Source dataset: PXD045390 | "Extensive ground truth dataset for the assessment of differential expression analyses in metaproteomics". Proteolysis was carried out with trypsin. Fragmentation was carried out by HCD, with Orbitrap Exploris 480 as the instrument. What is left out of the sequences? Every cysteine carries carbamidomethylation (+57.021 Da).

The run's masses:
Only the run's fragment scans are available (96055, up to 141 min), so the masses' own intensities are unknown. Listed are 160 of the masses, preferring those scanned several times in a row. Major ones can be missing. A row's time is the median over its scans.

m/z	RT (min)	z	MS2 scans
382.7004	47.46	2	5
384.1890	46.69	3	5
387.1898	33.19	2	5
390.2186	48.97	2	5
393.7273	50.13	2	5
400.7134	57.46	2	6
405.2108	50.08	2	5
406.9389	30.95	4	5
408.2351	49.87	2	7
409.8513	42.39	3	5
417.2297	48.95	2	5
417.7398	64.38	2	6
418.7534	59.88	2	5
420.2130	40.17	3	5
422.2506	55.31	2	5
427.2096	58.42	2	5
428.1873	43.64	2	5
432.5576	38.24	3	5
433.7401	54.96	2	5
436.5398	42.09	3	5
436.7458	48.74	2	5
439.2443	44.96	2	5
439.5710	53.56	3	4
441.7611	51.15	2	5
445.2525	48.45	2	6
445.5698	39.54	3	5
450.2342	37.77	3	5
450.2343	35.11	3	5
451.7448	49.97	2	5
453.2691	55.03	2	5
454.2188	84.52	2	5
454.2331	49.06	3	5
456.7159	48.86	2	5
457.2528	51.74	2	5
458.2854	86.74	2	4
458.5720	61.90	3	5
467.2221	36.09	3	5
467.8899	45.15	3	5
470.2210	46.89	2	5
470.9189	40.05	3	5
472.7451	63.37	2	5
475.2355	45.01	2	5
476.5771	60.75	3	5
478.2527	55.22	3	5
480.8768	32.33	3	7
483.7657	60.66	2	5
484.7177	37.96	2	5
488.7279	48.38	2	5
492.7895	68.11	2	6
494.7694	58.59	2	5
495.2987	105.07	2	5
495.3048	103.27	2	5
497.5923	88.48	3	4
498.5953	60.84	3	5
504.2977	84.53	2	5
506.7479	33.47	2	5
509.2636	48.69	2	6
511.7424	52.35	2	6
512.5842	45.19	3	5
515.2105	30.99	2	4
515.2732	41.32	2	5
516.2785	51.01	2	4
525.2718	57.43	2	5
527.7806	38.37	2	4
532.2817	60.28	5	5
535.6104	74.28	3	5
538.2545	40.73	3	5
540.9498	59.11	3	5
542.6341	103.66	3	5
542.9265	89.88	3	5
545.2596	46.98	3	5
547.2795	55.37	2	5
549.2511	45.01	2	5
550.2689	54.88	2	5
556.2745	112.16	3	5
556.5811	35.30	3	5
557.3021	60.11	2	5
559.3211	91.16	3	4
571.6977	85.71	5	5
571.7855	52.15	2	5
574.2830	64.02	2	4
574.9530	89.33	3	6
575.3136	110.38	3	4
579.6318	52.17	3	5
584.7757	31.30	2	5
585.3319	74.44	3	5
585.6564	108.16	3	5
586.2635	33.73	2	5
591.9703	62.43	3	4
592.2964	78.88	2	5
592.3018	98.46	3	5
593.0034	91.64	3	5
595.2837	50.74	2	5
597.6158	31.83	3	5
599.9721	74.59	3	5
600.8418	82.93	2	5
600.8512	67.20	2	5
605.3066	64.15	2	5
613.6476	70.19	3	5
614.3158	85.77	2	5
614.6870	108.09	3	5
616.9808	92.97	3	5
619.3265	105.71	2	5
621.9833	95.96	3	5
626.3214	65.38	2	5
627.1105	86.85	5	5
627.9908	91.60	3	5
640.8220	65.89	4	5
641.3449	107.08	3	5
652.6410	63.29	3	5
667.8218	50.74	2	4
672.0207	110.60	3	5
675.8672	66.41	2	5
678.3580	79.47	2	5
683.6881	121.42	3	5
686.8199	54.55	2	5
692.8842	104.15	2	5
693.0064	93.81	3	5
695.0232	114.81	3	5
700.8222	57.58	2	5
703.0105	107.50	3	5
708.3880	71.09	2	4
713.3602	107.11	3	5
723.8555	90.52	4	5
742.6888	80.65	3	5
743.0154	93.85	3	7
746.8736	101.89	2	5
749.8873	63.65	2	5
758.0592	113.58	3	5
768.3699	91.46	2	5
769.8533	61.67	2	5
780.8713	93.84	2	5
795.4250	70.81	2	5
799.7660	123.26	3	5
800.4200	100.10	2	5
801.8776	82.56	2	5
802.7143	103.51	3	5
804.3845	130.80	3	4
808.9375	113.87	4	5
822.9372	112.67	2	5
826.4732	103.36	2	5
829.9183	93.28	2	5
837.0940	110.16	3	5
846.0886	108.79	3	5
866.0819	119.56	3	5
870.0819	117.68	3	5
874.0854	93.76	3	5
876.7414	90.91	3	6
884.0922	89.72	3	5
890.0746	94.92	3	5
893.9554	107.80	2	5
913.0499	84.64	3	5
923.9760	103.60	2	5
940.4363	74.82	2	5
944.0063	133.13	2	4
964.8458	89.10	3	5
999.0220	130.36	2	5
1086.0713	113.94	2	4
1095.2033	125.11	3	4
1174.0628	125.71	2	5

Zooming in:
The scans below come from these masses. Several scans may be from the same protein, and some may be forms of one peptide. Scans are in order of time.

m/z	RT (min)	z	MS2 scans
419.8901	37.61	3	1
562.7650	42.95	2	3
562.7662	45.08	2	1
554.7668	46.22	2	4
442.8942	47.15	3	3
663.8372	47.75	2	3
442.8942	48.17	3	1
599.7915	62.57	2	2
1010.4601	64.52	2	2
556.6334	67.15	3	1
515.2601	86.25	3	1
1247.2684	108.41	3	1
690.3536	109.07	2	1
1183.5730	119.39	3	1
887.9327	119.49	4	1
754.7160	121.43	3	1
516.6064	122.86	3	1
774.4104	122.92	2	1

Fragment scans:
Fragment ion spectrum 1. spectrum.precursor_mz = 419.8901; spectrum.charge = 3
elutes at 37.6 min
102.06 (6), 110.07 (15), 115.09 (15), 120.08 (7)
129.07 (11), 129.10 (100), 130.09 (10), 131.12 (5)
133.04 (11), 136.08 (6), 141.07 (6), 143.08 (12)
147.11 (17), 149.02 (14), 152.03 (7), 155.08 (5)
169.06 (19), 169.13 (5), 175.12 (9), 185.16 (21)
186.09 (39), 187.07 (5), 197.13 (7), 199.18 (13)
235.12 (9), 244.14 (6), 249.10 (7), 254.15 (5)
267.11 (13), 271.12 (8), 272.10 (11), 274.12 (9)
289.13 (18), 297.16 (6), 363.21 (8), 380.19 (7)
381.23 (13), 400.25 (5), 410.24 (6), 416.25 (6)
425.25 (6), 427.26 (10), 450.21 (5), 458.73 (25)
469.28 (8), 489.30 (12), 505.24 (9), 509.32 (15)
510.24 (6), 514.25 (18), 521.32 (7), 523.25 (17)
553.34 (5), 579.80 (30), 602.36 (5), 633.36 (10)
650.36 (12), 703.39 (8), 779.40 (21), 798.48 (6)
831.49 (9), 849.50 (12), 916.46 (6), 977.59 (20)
Interpreted peaks: immonium E (102.06); immonium H (110.07); immonium F (120.08); y1-H2O (129.10); y1-NH3 (130.09); y1 (147.11); a2 (185.16); internal-LEH (380.19); y7++ (458.73); y8-H2O++ (514.25); y4 (521.32); y9++ (579.80); y5 (650.36); y6 (779.40); y7 (916.46)
Peptide call: VLEHEEAFRK
P(correct): 99%

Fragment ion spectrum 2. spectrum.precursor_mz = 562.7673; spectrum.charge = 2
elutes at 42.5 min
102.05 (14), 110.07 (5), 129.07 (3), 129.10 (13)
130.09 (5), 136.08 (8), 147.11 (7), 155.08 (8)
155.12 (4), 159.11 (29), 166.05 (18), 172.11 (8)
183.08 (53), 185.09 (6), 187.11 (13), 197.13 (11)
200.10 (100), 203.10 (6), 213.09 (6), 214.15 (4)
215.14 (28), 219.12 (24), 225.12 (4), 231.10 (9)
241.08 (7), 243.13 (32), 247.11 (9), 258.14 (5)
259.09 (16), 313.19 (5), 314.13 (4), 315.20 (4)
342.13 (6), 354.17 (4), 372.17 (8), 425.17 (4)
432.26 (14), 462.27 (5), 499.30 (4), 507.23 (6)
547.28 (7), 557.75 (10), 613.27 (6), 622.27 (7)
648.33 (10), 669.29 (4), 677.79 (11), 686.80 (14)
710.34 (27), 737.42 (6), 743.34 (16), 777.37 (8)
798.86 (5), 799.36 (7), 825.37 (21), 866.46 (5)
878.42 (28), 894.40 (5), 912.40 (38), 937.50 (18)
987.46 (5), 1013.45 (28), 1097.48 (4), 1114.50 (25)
Interpreted peaks: immonium E (102.05); a2 (219.12); b2 (247.11); y4 (462.27); y6 (648.33); y7 (777.37); y8 (878.42)
Peptide call: M[Oxidation]VTEGESSLR
P(correct): 90%
Another precursor seems to contribute: AQIEETTSDYDREK (3+, m/z 562.26): y1 (147.11); b2 (200.10); b3 (313.19); y3 (432.26); y4 (547.28); y5 (710.34); y6 (825.37); y7 (912.40); y8 (1013.45); y9 (1114.50)

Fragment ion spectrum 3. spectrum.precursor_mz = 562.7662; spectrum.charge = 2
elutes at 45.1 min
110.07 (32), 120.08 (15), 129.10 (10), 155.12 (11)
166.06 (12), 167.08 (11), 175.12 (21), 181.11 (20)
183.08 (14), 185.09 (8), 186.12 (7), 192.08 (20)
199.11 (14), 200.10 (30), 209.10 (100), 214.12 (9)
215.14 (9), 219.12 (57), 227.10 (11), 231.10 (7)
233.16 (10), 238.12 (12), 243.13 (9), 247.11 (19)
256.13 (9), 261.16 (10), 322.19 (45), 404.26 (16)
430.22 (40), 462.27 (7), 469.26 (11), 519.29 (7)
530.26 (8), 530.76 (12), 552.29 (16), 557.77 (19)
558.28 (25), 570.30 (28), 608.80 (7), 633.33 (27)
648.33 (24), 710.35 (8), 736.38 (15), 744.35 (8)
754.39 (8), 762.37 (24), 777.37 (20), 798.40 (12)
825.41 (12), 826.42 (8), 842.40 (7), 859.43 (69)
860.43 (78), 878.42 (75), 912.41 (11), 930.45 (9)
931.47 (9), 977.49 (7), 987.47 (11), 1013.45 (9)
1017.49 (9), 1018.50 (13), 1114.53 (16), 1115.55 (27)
The same precursor as scan 2, but 3 min later. Recurring here: scan 2's b2, y4, y6, y7 and y8.
Interpreted peaks: y1 (175.12); a2 (219.12); b2 (247.11); y4 (462.27); parent-CH4SO++ (530.76); y6 (648.33); y7 (777.37); y8 (878.42); y9 (977.49)
Peptide call: M[Oxidation]VTEGESSLR
P(correct): 99%
Another precursor seems to contribute: AHLFTPSAPENDKTR (3+, m/z 561.95): b2 (209.10); b3 (322.19); y3 (404.26); b4 (469.26); y4 (519.29); b5 (570.30); y5 (633.33); b7 (754.39); y6 (762.37); y7 (859.43); y9 (1017.49)

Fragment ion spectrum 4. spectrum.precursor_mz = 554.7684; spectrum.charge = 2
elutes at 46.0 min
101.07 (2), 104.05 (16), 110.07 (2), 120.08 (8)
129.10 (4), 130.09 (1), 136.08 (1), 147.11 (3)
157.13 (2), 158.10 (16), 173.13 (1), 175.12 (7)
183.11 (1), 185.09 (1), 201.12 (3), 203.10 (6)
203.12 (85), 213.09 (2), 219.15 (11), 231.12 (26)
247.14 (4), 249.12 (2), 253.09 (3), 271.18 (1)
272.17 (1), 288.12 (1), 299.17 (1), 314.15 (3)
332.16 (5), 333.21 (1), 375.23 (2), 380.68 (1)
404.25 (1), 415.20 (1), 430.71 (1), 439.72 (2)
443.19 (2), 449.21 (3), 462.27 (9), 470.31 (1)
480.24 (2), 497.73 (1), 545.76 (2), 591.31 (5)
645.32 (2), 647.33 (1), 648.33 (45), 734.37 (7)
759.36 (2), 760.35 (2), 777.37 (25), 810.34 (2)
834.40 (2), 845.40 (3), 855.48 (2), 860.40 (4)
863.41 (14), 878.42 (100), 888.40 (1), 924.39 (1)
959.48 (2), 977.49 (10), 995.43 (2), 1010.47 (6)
Relative to scan 3, the neutral mass is about 16.00 Da lighter. Recurring here: that scan's y1, y4, y6, y7, y8 and y9. Shifted by that mass: that scan's b2 to 231.12.
Interpreted peaks: immonium M (104.05); internal-VT-CO (173.13); y1 (175.12); internal-VT-H2O (183.11); internal-VT (201.12); a2 (203.12); b2 (231.12); y2-NH3 (271.18); internal-TEG (288.12); b3-H2O (314.15); b3 (332.16); y3 (375.23); y7-NH3++ (380.68); y8-H2O++ (430.71); y8++ (439.72); b4-H2O (443.19); y4 (462.27); y9-H2O++ (480.24); parent-H2O++ (545.76); y5 (591.31); y6 (648.33); y7-H2O (759.36); y7-NH3 (760.35); y7 (777.37); y8-H2O (860.40); y8 (878.42); y9-H2O (959.48); y9 (977.49)
Peptide call: MVTEGESSLR
P(correct): 99%

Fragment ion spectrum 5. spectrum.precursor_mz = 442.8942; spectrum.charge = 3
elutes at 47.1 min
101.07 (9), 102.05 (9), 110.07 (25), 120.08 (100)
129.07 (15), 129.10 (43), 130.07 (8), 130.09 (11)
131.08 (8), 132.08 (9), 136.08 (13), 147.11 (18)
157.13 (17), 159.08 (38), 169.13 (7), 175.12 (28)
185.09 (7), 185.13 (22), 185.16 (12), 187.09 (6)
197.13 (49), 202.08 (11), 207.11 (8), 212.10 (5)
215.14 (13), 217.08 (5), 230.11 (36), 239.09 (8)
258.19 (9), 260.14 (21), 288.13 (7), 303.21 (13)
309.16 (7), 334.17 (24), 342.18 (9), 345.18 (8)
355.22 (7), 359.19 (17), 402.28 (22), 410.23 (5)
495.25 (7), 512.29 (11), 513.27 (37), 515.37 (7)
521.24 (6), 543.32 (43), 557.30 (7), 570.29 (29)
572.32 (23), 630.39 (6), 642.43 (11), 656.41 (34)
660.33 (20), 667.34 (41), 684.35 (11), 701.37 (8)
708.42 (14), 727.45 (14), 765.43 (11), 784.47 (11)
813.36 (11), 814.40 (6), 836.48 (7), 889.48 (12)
Interpreted peaks: immonium F (120.08); y1-H2O (129.10); y1-NH3 (130.09); y1 (147.11); internal-PPN (309.16); y6++ (334.17); internal-FPP (342.18); b3 (345.18); y3 (359.19); b5-H2O (495.25); b5 (513.27); y5 (570.29); b6 (660.33); y6 (667.34)
Peptide call: KTDPAFPPNPDK
P(correct): 99%

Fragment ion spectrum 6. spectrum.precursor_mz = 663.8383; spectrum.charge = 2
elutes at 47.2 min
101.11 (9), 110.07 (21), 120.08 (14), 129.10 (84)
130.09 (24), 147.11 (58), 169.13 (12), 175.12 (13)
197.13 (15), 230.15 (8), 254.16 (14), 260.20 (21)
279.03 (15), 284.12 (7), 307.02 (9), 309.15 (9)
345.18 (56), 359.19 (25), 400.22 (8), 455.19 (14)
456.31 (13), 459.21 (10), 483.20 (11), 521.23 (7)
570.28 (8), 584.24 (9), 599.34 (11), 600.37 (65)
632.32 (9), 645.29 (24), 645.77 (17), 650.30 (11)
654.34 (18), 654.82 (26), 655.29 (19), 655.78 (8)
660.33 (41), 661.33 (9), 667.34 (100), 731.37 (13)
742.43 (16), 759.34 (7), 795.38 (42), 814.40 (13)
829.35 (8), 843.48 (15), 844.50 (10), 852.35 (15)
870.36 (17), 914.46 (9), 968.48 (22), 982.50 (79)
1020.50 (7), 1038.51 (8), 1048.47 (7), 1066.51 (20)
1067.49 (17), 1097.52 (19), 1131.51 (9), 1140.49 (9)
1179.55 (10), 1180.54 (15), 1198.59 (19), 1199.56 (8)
The same neutral mass as scan 5, in a different charge state and at about the same time. Recurring here: that scan's b3, b6, y1, y3, y5 and y6.
Interpreted peaks: a1 (101.11); immonium F (120.08); y1-H2O (129.10); y1-NH3 (130.09); y1 (147.11); b2 (230.15); internal-DPA (284.12); internal-PPN (309.15); b3 (345.18); y3 (359.19); y5 (570.28); b6 (660.33); y6 (667.34); b9 (968.48); y9 (982.50); y10 (1097.52)
Peptide call: KTDPAFPPNPDK
P(correct): 99%

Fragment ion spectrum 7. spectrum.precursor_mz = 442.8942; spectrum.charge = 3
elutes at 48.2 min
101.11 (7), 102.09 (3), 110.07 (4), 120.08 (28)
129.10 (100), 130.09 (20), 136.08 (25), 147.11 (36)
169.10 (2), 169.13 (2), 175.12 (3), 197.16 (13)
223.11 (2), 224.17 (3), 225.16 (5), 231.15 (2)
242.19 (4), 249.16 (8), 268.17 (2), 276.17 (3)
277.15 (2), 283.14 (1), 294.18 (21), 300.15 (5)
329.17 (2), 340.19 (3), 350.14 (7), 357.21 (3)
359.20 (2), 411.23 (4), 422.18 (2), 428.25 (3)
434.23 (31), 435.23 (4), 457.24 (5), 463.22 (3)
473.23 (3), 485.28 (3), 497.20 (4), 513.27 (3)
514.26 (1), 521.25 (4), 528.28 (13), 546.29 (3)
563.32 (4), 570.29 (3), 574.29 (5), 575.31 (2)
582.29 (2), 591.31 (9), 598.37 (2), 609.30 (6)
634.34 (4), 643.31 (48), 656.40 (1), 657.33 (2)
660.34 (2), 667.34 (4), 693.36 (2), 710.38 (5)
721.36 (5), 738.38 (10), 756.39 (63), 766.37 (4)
Same precursor as scan 5. Recurring here: that scan's b5, b6, y1, y3, y5 and y6.
Interpreted peaks: a1 (101.11); immonium F (120.08); y1-H2O (129.10); y1-NH3 (130.09); y1 (147.11); y3 (359.20); y4 (473.23); b5 (513.27); y5 (570.29); b6-NH3 (643.31); b6 (660.34); y6 (667.34)
Peptide call: KTDPAFPPNPDK
P(correct): 99%
Another precursor seems to contribute: KLDAYFK (2+, m/z 442.75): b2 (242.19); y2 (294.18); b3 (357.21); b4 (428.25); y4 (528.28); b6 (738.38); y6 (756.39)

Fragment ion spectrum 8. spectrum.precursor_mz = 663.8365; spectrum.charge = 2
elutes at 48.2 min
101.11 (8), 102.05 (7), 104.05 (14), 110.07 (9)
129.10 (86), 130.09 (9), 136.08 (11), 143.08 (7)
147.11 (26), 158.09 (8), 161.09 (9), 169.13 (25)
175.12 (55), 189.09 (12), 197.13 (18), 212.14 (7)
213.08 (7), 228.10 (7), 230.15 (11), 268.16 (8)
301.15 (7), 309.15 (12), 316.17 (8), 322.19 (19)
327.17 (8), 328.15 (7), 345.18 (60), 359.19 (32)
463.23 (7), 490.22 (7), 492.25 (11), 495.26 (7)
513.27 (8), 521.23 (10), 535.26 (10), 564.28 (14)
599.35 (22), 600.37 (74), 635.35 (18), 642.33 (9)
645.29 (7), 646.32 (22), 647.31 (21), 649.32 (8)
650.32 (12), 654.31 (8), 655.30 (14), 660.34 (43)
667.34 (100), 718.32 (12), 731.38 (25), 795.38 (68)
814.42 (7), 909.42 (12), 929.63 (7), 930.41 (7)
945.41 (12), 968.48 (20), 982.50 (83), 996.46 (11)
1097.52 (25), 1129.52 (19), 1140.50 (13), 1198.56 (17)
Same neutral mass as scan 5, in a different charge state. The peaks in common include scan 5's b3, b5, b6, y1, y3 and y6.
Interpreted peaks: a1 (101.11); y1-H2O (129.10); y1-NH3 (130.09); y1 (147.11); b2-H2O (212.14); b2 (230.15); internal-PPN (309.15); internal-PAF (316.17); b3-H2O (327.17); b3-NH3 (328.15); b3 (345.18); y3 (359.19); b5-H2O (495.26); b5 (513.27); b6-H2O (642.33); y6-NH3 (650.32); b6 (660.34); y6 (667.34); y7 (814.42); b9 (968.48); y9 (982.50); y10 (1097.52); y11 (1198.56)
Peptide call: KTDPAFPPNPDK
P(correct): 99%
Another precursor seems to contribute: STGSSNPYNM[Oxidation]VR (2+, m/z 664.80): y1 (175.12); b2 (189.09); y4 (535.26); y6 (795.38); y7 (909.42); y8 (996.46); y10 (1140.50)

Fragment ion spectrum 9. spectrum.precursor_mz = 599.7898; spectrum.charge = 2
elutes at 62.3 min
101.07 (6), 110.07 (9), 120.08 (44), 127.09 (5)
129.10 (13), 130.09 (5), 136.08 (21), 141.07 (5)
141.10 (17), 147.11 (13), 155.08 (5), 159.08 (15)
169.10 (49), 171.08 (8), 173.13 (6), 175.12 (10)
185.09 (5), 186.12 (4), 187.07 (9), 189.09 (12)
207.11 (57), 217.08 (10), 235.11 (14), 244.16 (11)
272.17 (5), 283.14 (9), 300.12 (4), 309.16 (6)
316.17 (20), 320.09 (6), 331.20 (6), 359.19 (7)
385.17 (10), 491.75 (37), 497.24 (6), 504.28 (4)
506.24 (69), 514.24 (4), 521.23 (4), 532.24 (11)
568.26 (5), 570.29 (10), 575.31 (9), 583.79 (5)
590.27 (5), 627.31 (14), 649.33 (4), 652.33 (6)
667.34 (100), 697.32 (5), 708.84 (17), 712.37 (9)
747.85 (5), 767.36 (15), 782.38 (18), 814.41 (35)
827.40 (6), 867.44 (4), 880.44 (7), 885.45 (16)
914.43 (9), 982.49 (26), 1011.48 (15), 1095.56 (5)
Compared with scan 8, this peptide measures about 128.09 Da lighter. Shared peaks include scan 8's y1, y3, y6, y7 and y9. Moved by the same mass: scan 8's b3 to 217.08 (b2 here), b5 to 385.17 (b4 here), b6 to 532.24 (b5 here).
Interpreted peaks: immonium F (120.08); y1-H2O (129.10); y1-NH3 (130.09); y1 (147.11); a2 (189.09); b2 (217.08); internal-PPN (309.16); internal-PAF (316.17); y3 (359.19); b4 (385.17); y9++ (491.75); internal-PPNPD (521.23); b5 (532.24); y5 (570.29); y6-H2O (649.33); y6 (667.34); y7 (814.41); y8 (885.45); y9 (982.49)
Peptide call: TDPAFPPNPDK
P(correct): 99%

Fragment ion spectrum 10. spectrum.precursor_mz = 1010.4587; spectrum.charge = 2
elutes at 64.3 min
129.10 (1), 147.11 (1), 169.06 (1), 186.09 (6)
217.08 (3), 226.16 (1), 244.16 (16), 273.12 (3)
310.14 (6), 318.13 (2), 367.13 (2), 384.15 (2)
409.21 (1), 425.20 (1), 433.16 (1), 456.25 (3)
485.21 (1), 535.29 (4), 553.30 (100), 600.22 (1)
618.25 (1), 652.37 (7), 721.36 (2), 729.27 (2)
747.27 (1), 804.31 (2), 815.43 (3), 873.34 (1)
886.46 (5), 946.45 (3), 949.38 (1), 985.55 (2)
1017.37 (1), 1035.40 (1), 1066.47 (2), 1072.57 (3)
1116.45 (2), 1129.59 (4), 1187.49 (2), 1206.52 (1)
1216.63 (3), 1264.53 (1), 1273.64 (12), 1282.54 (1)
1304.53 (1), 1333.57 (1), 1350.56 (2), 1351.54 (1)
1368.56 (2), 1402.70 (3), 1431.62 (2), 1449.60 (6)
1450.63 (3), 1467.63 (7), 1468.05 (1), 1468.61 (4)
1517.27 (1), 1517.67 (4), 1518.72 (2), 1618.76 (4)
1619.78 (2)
Interpreted peaks: y1-H2O (129.10); y1 (147.11); b2-NH3 (169.06); b2 (186.09); internal-SE (217.08); y2-H2O (226.16); y2 (244.16); b3 (273.12); internal-PPD (310.14); internal-SET (318.13); b4-H2O (384.15); internal-SETD (433.16); y4 (456.25); b5-H2O (485.21); y5-H2O (535.29); y5 (553.30); b6-H2O (600.22); b6 (618.25); y6 (652.37); b7-H2O (729.27); b7 (747.27); b8 (804.31); y7 (815.43); b9-H2O (873.34); y8 (886.46); y9 (985.55); b11-H2O (1017.37); b11 (1035.40); y10 (1072.57); b12-H2O (1116.45); y11 (1129.59); b13-H2O (1187.49); y12 (1216.63); y13 (1273.64); b14-H2O (1350.56); b14-NH3 (1351.54); b14 (1368.56); y14 (1402.70); b15-H2O (1449.60); b15 (1467.63); y16 (1618.76)
Peptide call: GQSETDEGSGSVAYVPPDPK
P(correct): 99%

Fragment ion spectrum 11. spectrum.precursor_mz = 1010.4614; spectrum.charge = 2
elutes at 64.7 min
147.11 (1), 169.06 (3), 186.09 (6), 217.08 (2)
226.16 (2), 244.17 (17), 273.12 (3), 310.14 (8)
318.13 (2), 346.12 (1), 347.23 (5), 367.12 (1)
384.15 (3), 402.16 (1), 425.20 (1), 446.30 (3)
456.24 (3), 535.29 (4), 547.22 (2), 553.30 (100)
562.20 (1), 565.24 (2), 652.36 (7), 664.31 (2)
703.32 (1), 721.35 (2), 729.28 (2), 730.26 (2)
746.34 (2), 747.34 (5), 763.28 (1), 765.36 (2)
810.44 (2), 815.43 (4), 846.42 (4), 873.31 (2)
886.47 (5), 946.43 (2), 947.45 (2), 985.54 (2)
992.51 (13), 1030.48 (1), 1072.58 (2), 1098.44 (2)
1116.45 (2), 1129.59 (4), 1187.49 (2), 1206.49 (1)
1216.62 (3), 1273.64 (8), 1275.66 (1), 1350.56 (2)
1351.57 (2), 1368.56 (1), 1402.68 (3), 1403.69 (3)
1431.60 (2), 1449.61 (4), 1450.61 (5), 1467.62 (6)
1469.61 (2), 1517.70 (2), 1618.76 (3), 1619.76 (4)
Same precursor as scan 10 and at about the same time. Recurring here: that scan's y8, y9, y10, y11, y12, y13, y14 and y16.
Interpreted peaks: y1 (147.11); b2-NH3 (169.06); b2 (186.09); internal-SE (217.08); y2-H2O (226.16); y2 (244.17); b3 (273.12); internal-PPD (310.14); internal-SET (318.13); internal-ETD (346.12); b4-H2O (384.15); b4 (402.16); y4 (456.24); y5-H2O (535.29); y5 (553.30); y6 (652.36); y7 (815.43); b9-H2O (873.31); y8 (886.47); y9 (985.54); y10 (1072.58); b12-H2O (1116.45); y11 (1129.59); b13-H2O (1187.49); y12 (1216.62); y13 (1273.64); b14-H2O (1350.56); b14-H2O 13C (1351.57); b14 (1368.56); y14 (1402.68); y14 13C (1403.69); b15-H2O (1449.61); b15-NH3 (1450.61); b15 (1467.62); y15 (1517.70); y16 (1618.76); y16 13C (1619.76)
Peptide call: GQSETDEGSGSVAYVPPDPK
P(correct): 99%

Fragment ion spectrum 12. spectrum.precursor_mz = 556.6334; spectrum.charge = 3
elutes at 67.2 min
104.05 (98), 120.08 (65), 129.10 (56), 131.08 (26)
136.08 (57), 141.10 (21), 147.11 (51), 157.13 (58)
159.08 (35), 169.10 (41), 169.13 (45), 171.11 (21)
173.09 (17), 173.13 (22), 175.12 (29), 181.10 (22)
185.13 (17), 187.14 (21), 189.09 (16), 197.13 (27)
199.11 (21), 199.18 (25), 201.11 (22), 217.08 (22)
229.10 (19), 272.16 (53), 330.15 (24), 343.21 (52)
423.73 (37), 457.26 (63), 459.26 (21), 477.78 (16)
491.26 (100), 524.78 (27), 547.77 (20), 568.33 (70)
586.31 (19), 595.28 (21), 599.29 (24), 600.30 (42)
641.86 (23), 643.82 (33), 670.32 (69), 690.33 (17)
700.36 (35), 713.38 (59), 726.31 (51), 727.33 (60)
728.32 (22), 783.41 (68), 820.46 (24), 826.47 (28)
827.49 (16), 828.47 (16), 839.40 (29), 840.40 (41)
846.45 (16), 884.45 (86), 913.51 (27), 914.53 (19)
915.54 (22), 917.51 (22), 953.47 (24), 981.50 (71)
Interpreted peaks: immonium F (120.08); y1-H2O (129.10); y1 (147.11); a2 (189.09); b2 (217.08); y11++ (568.33); y12++ (641.86); y15++ (783.41); y8 (827.49); b8 (840.40)
Peptide call: TDPAFPPNPDKAVVAK with an M+1 precursor
P(correct): 70%

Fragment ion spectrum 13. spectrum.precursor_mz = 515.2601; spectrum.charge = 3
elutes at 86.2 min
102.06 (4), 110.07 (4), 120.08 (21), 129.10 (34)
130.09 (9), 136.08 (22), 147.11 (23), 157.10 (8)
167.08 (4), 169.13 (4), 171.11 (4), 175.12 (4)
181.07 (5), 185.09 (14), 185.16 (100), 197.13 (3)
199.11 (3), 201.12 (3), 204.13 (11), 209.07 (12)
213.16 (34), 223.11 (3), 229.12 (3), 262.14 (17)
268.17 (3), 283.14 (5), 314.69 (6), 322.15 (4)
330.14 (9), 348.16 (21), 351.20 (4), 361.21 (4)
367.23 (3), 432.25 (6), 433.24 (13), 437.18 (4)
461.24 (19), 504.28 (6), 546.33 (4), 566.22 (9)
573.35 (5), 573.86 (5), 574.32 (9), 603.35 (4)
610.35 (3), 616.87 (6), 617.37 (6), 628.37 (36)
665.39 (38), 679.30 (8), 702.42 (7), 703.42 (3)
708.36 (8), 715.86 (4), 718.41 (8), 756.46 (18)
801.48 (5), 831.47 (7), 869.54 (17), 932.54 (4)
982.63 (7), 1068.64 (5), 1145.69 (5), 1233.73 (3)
Interpreted peaks: immonium E (102.06); immonium H (110.07); immonium F (120.08); y1 (175.12); a2 (201.12); b2 (229.12); b6-H2O++ (348.16); y4 (504.28); y5 (603.35); y6 (702.42); y12++ (715.86); y7 (831.47)
Peptide call: LDAEHFEVVELSR
P(correct): 90%
Another precursor seems to contribute: IVPSYLLKPVAVDK (3+, m/z 514.65): y1 (147.11); b2 (213.16); y2 (262.14); y4 (432.25); y6 (628.37); y7 (756.46); y9 (982.63)

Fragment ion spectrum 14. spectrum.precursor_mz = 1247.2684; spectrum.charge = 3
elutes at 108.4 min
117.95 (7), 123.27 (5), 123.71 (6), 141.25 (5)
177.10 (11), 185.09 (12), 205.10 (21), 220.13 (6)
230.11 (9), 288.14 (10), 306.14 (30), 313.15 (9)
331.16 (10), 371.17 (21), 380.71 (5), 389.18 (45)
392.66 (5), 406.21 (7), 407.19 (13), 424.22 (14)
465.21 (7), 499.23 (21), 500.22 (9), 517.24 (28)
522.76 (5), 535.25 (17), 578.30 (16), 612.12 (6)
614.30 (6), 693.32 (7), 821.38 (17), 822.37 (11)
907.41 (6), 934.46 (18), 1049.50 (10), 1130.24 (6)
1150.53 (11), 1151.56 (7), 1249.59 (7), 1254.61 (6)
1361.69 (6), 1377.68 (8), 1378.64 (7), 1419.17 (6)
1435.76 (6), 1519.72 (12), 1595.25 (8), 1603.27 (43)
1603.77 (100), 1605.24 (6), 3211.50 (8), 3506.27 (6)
Interpreted peaks: a2 (177.10); b2 (205.10); internal-TQ (230.11); b3-H2O (288.14); b3 (306.14); internal-TTQ-H2O (313.15); internal-TTQ (331.16); b4-H2O (389.18); b4 (407.19); y4 (465.21); b5-H2O (517.24); b5 (535.25); y5 (578.30); y6 (693.32); y8 (821.38); y9 (934.46); y10 (1049.50); y13 (1377.68); y31++ (1603.27); y31++ 13C (1603.77)
Peptide call: GFTTQPASNDTLGSLRPYGVGQDQVTDIGADICSAK
P(correct): 90%

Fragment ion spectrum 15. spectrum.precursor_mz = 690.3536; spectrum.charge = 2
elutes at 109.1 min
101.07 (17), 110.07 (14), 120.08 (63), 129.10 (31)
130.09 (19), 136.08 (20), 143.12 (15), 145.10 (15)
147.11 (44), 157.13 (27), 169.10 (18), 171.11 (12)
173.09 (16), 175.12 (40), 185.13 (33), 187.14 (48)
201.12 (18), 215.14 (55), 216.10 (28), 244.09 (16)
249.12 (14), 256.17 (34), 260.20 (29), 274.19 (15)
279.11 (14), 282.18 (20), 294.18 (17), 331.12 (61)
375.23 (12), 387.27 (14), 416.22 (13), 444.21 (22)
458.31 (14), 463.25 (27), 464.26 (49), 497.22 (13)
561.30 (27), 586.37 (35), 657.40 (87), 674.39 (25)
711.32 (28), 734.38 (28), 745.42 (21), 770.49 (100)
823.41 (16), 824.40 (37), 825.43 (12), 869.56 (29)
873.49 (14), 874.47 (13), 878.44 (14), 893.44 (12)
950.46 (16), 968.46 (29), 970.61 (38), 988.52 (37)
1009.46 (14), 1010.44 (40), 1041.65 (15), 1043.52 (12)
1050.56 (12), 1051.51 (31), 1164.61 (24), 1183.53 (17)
Interpreted peaks: a2 (157.13); y1 (175.12); b2 (185.13); b3 (256.17); y8 (893.44)
Peptide call: LAAETSRSGETTR with an M+1 precursor
P(correct): 35%
Not ruled out: LEKGEGMPDYLK, 5%
More than one sequence is compatible with the scan.

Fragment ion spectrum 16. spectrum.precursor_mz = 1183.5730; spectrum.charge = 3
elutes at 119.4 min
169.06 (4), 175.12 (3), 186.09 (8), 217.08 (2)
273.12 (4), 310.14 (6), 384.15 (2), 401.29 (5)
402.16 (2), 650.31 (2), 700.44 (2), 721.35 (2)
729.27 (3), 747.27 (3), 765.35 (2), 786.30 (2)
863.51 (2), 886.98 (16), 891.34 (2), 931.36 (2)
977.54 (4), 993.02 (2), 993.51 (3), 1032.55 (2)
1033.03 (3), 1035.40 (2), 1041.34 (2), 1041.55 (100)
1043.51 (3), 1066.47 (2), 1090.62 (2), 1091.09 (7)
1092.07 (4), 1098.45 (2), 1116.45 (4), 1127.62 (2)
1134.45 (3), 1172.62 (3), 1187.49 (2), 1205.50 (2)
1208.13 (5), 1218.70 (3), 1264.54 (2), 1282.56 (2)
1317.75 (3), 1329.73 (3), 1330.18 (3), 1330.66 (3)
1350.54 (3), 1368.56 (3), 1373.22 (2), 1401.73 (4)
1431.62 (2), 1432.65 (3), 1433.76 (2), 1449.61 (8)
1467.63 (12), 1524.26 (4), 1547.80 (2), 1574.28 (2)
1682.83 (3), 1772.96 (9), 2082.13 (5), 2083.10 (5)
Against scan 11, the neutral mass is about 1528.79 Da heavier. Recurring here: that scan's b2, b3, b4, b14 and b15. Shifted by that mass: that scan's y2 to 1772.96 (y15 here).
Interpreted peaks: b2-NH3 (169.06); y1 (175.12); b2 (186.09); internal-SE (217.08); b3 (273.12); internal-PPD (310.14); b4-H2O (384.15); y3 (401.29); b4 (402.16); internal-PPDPKD (650.31); y6 (700.44); b7-H2O (729.27); b7 (747.27); b8-H2O (786.30); y7 (863.51); y15++ (886.98); b9 (891.34); y8 (977.54); y17++ (993.02); y17++ 13C (993.51); y18-H2O++ (1032.55); y18-NH3++ (1033.03); b11 (1035.40); y18++ (1041.55); y9 (1090.62); y19++ (1091.09); b12-H2O (1116.45); b12 (1134.45); y20++ (1172.62); b13-H2O (1187.49); b13 (1205.50); y21++ (1208.13); y10 (1218.70); y11 (1317.75); b14-H2O (1350.54); b14 (1368.56); y25++ (1373.22); y26++ (1401.73); b15-H2O (1449.61); b15 (1467.63); y13 (1547.80); y29++ (1574.28); y15 (1772.96)
Peptide call: GQSETDEGSGSVAYVPPDPKDDVQLNYALDLLR
P(correct): 99%

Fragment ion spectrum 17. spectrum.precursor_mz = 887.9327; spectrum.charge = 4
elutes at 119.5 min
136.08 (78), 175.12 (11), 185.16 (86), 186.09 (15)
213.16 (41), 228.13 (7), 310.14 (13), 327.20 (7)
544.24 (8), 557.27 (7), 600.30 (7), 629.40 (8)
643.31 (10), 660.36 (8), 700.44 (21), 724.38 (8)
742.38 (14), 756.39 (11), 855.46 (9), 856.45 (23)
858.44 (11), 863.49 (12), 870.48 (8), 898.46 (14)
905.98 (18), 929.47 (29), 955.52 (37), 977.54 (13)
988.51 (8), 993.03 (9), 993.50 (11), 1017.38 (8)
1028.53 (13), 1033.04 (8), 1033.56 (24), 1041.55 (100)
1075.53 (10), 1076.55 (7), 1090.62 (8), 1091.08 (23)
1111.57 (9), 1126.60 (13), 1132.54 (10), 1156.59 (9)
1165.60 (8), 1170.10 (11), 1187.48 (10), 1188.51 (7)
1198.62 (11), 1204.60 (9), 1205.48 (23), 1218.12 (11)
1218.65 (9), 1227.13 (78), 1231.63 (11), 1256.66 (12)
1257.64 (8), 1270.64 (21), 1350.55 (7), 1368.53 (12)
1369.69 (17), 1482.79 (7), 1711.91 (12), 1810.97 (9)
The same neutral mass as scan 16, at another charge and at about the same time. Recurring here: scan 16's y1, y6, y7, y8, y9, y17++, y18++ and y19++.
Interpreted peaks: immonium Y (136.08); y1 (175.12); b2 (186.09); internal-PPD (310.14); y5 (629.40); y6 (700.44); y7 (863.49); y8 (977.54); y17++ (993.03); b11-H2O (1017.38); y18-NH3++ (1033.04); y18++ (1041.55); y9 (1090.62); y19++ (1091.08); b13-H2O (1187.48); b13 (1205.48); y22++ (1257.64); b14-H2O (1350.55); b14 (1368.53)
Peptide call: GQSETDEGSGSVAYVPPDPKDDVQLNYALDLLR
P(correct): 90%

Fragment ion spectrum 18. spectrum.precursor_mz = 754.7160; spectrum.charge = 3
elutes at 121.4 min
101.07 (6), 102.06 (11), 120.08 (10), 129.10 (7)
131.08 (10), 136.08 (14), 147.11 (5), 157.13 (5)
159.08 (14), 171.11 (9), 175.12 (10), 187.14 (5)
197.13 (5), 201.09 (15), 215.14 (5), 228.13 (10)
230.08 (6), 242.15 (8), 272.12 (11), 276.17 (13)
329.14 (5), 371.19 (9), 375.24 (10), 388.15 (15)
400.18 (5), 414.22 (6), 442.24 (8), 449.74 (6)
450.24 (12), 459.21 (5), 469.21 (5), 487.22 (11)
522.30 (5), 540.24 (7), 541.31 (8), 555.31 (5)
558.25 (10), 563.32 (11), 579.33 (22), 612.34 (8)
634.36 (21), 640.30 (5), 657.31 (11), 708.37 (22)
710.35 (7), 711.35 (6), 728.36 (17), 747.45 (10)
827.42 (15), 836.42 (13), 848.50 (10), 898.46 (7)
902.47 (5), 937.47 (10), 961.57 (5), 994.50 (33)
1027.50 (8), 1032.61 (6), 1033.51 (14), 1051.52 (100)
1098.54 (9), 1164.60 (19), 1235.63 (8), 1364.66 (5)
Interpreted peaks: immonium Q (101.07); immonium E (102.06); immonium F (120.08); a2 (131.08); b2 (159.08); internal-VA (171.11); y1 (175.12); internal-AE (201.09); internal-ND (230.08); internal-AVA (242.15); internal-AEA (272.12); y2 (276.17); internal-NDV (329.14); internal-AVAE (371.19); y3 (375.24); b4 (388.15); internal-ANDV (400.18); b5-H2O (469.21); b5 (487.22); y4 (522.30); b6-H2O (540.24); b6 (558.25); y5 (579.33); b7-NH3 (640.30); b7 (657.31); y6 (708.37); b8-H2O (710.35); b8 (728.36); b9 (827.42); y7 (836.42); b10 (898.46); y8 (937.47); y9 (994.50); b11 (1027.50); y10-H2O (1033.51); y10 (1051.52); b12 (1098.54); y11 (1164.60); y12 (1235.63); y13 (1364.66)
Peptide call: SANDVAVAVAEAIGGTQEGFVTR
P(correct): 99%
Another precursor seems to contribute: INEGVDPTKLYALTLAIGM[Oxidation]VK (3+, m/z 754.75): y1 (147.11); b2 (228.13); y4 (450.24); y5 (563.32); y6 (634.36); y7 (747.45); y8 (848.50); y9 (961.57); y10 (1032.61)

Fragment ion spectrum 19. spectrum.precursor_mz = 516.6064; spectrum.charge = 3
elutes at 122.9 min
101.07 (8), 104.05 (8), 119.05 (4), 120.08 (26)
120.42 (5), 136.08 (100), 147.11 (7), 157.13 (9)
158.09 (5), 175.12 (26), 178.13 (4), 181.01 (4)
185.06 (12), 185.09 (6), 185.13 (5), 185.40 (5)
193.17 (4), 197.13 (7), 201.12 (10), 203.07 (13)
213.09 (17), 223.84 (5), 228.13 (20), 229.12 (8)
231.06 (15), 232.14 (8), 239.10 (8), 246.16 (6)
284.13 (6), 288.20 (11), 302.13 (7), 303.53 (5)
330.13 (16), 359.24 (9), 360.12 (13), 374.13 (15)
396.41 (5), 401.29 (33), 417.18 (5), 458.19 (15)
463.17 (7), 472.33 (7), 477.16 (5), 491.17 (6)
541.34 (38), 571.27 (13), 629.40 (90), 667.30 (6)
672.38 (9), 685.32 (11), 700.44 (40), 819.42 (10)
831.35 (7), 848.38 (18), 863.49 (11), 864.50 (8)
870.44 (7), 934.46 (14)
Against scan 16, this peptide measures about 2000.90 Da lighter. Recurring here: scan 16's y1, y3 and y6.
Interpreted peaks: immonium Q (101.07); immonium Y (136.08); internal-AL-CO (157.13); y1-NH3 (158.09); y1 (175.12); internal-AL (185.13); internal-LD-CO (201.12); a2 (203.07); internal-VQ (228.13); internal-LD (229.12); b2 (231.06); y2 (288.20); a3 (302.13); b3 (330.13); y3 (401.29); b4 (458.19); b5 (571.27); y5 (629.40); b6-H2O (667.30); b6 (685.32); y6 (700.44); b7-NH3 (831.35); b7 (848.38)
Peptide call: DDVQLNYALDLLR
P(correct): 99%

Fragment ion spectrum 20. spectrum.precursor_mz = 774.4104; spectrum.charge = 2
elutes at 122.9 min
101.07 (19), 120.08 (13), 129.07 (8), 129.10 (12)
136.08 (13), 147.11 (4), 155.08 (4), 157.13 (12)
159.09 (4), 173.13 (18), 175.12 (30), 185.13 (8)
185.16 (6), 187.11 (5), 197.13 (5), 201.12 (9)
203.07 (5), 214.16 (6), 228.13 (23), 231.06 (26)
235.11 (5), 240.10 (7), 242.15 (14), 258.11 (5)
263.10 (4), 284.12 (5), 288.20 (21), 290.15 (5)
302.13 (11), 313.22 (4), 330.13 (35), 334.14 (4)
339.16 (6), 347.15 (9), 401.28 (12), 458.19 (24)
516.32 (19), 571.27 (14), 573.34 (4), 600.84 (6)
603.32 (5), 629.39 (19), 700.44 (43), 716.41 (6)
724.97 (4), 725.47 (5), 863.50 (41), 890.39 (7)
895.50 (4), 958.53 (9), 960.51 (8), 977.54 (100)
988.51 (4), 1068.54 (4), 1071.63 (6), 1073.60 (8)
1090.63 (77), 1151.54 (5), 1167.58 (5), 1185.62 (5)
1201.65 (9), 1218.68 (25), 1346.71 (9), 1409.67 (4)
Same neutral mass as scan 19, in a different charge state and at about the same time. The peaks in common include that scan's b3, b4, b5, y1, y2, y3, y5 and y6.
Interpreted peaks: immonium Q (101.07); immonium Y (136.08); internal-AL-CO (157.13); y1 (175.12); internal-AL (185.13); a2 (203.07); internal-QL-CO (214.16); internal-VQ (228.13); b2 (231.06); internal-YA (235.11); internal-QL (242.15); y2 (288.20); a3 (302.13); b3 (330.13); y3 (401.28); b4 (458.19); y4 (516.32); b5 (571.27); y10-H2O++ (600.84); y5 (629.39); y6 (700.44); y7 (863.50); y8-NH3 (960.51); y8 (977.54); y9-NH3 (1073.60); y9 (1090.63); y10-NH3 (1201.65); y10 (1218.68)
Peptide call: DDVQLNYALDLLR
P(correct): 99%

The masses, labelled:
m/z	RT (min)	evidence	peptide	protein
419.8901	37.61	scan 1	VLEHEEAFRK	dacC
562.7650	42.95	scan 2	M[Oxidation]VTEGESSLR	ctpA
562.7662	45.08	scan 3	M[Oxidation]VTEGESSLR	ctpA
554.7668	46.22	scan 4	MVTEGESSLR	ctpA
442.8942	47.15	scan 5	KTDPAFPPNPDK	ctpA
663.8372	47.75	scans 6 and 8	KTDPAFPPNPDK	ctpA
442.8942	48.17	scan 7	KTDPAFPPNPDK	ctpA
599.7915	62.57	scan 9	TDPAFPPNPDK	ctpA
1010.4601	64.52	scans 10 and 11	GQSETDEGSGSVAYVPPDPK	ctpA
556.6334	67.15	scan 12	TDPAFPPNPDKAVVAK with an M+1 precursor (uncertain)	ctpA, if the peptide is right
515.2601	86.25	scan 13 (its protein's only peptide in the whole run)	LDAEHFEVVELSR	Succinate-semialdehyde dehydrogenase/glutarate-semialdehyde dehydrogenase (A0AAE2MR35) (rests on one peptide)
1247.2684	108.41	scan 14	GFTTQPASNDTLGSLRPYGVGQDQVTDIGADICSAK	dacC
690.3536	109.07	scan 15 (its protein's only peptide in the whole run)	LAAETSRSGETTR with an M+1 precursor (only a guess)	Type IV secretion protein Rhs (A0A4P8BDE7), if the peptide is right (rests on one peptide)
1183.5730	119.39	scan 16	GQSETDEGSGSVAYVPPDPKDDVQLNYALDLLR	ctpA
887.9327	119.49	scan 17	GQSETDEGSGSVAYVPPDPKDDVQLNYALDLLR	ctpA
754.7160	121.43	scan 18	SANDVAVAVAEAIGGTQEGFVTR	dacC
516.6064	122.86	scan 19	DDVQLNYALDLLR	ctpA
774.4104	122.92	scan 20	DDVQLNYALDLLR	ctpA

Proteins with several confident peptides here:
- Scans 1, 14 and 18: 3 peptides of Penicillin-binding protein (dacC, Q1MB35, Rhizobium johnstonii). These scans cover residues 47-56, 121-143 and 269-304 of its 377 residues.
- Scans 2, 3, 4, 5, 6, 7, 8, 9, 10, 11, 16, 17, 19 and 20: 6 peptides of Carboxy-terminal processing protease (ctpA, Q1MA65, Rhizobium johnstonii). These scans cover residues 375-384, 389-421 and 424-435 of its 440 residues. Scan 12 may belong here too.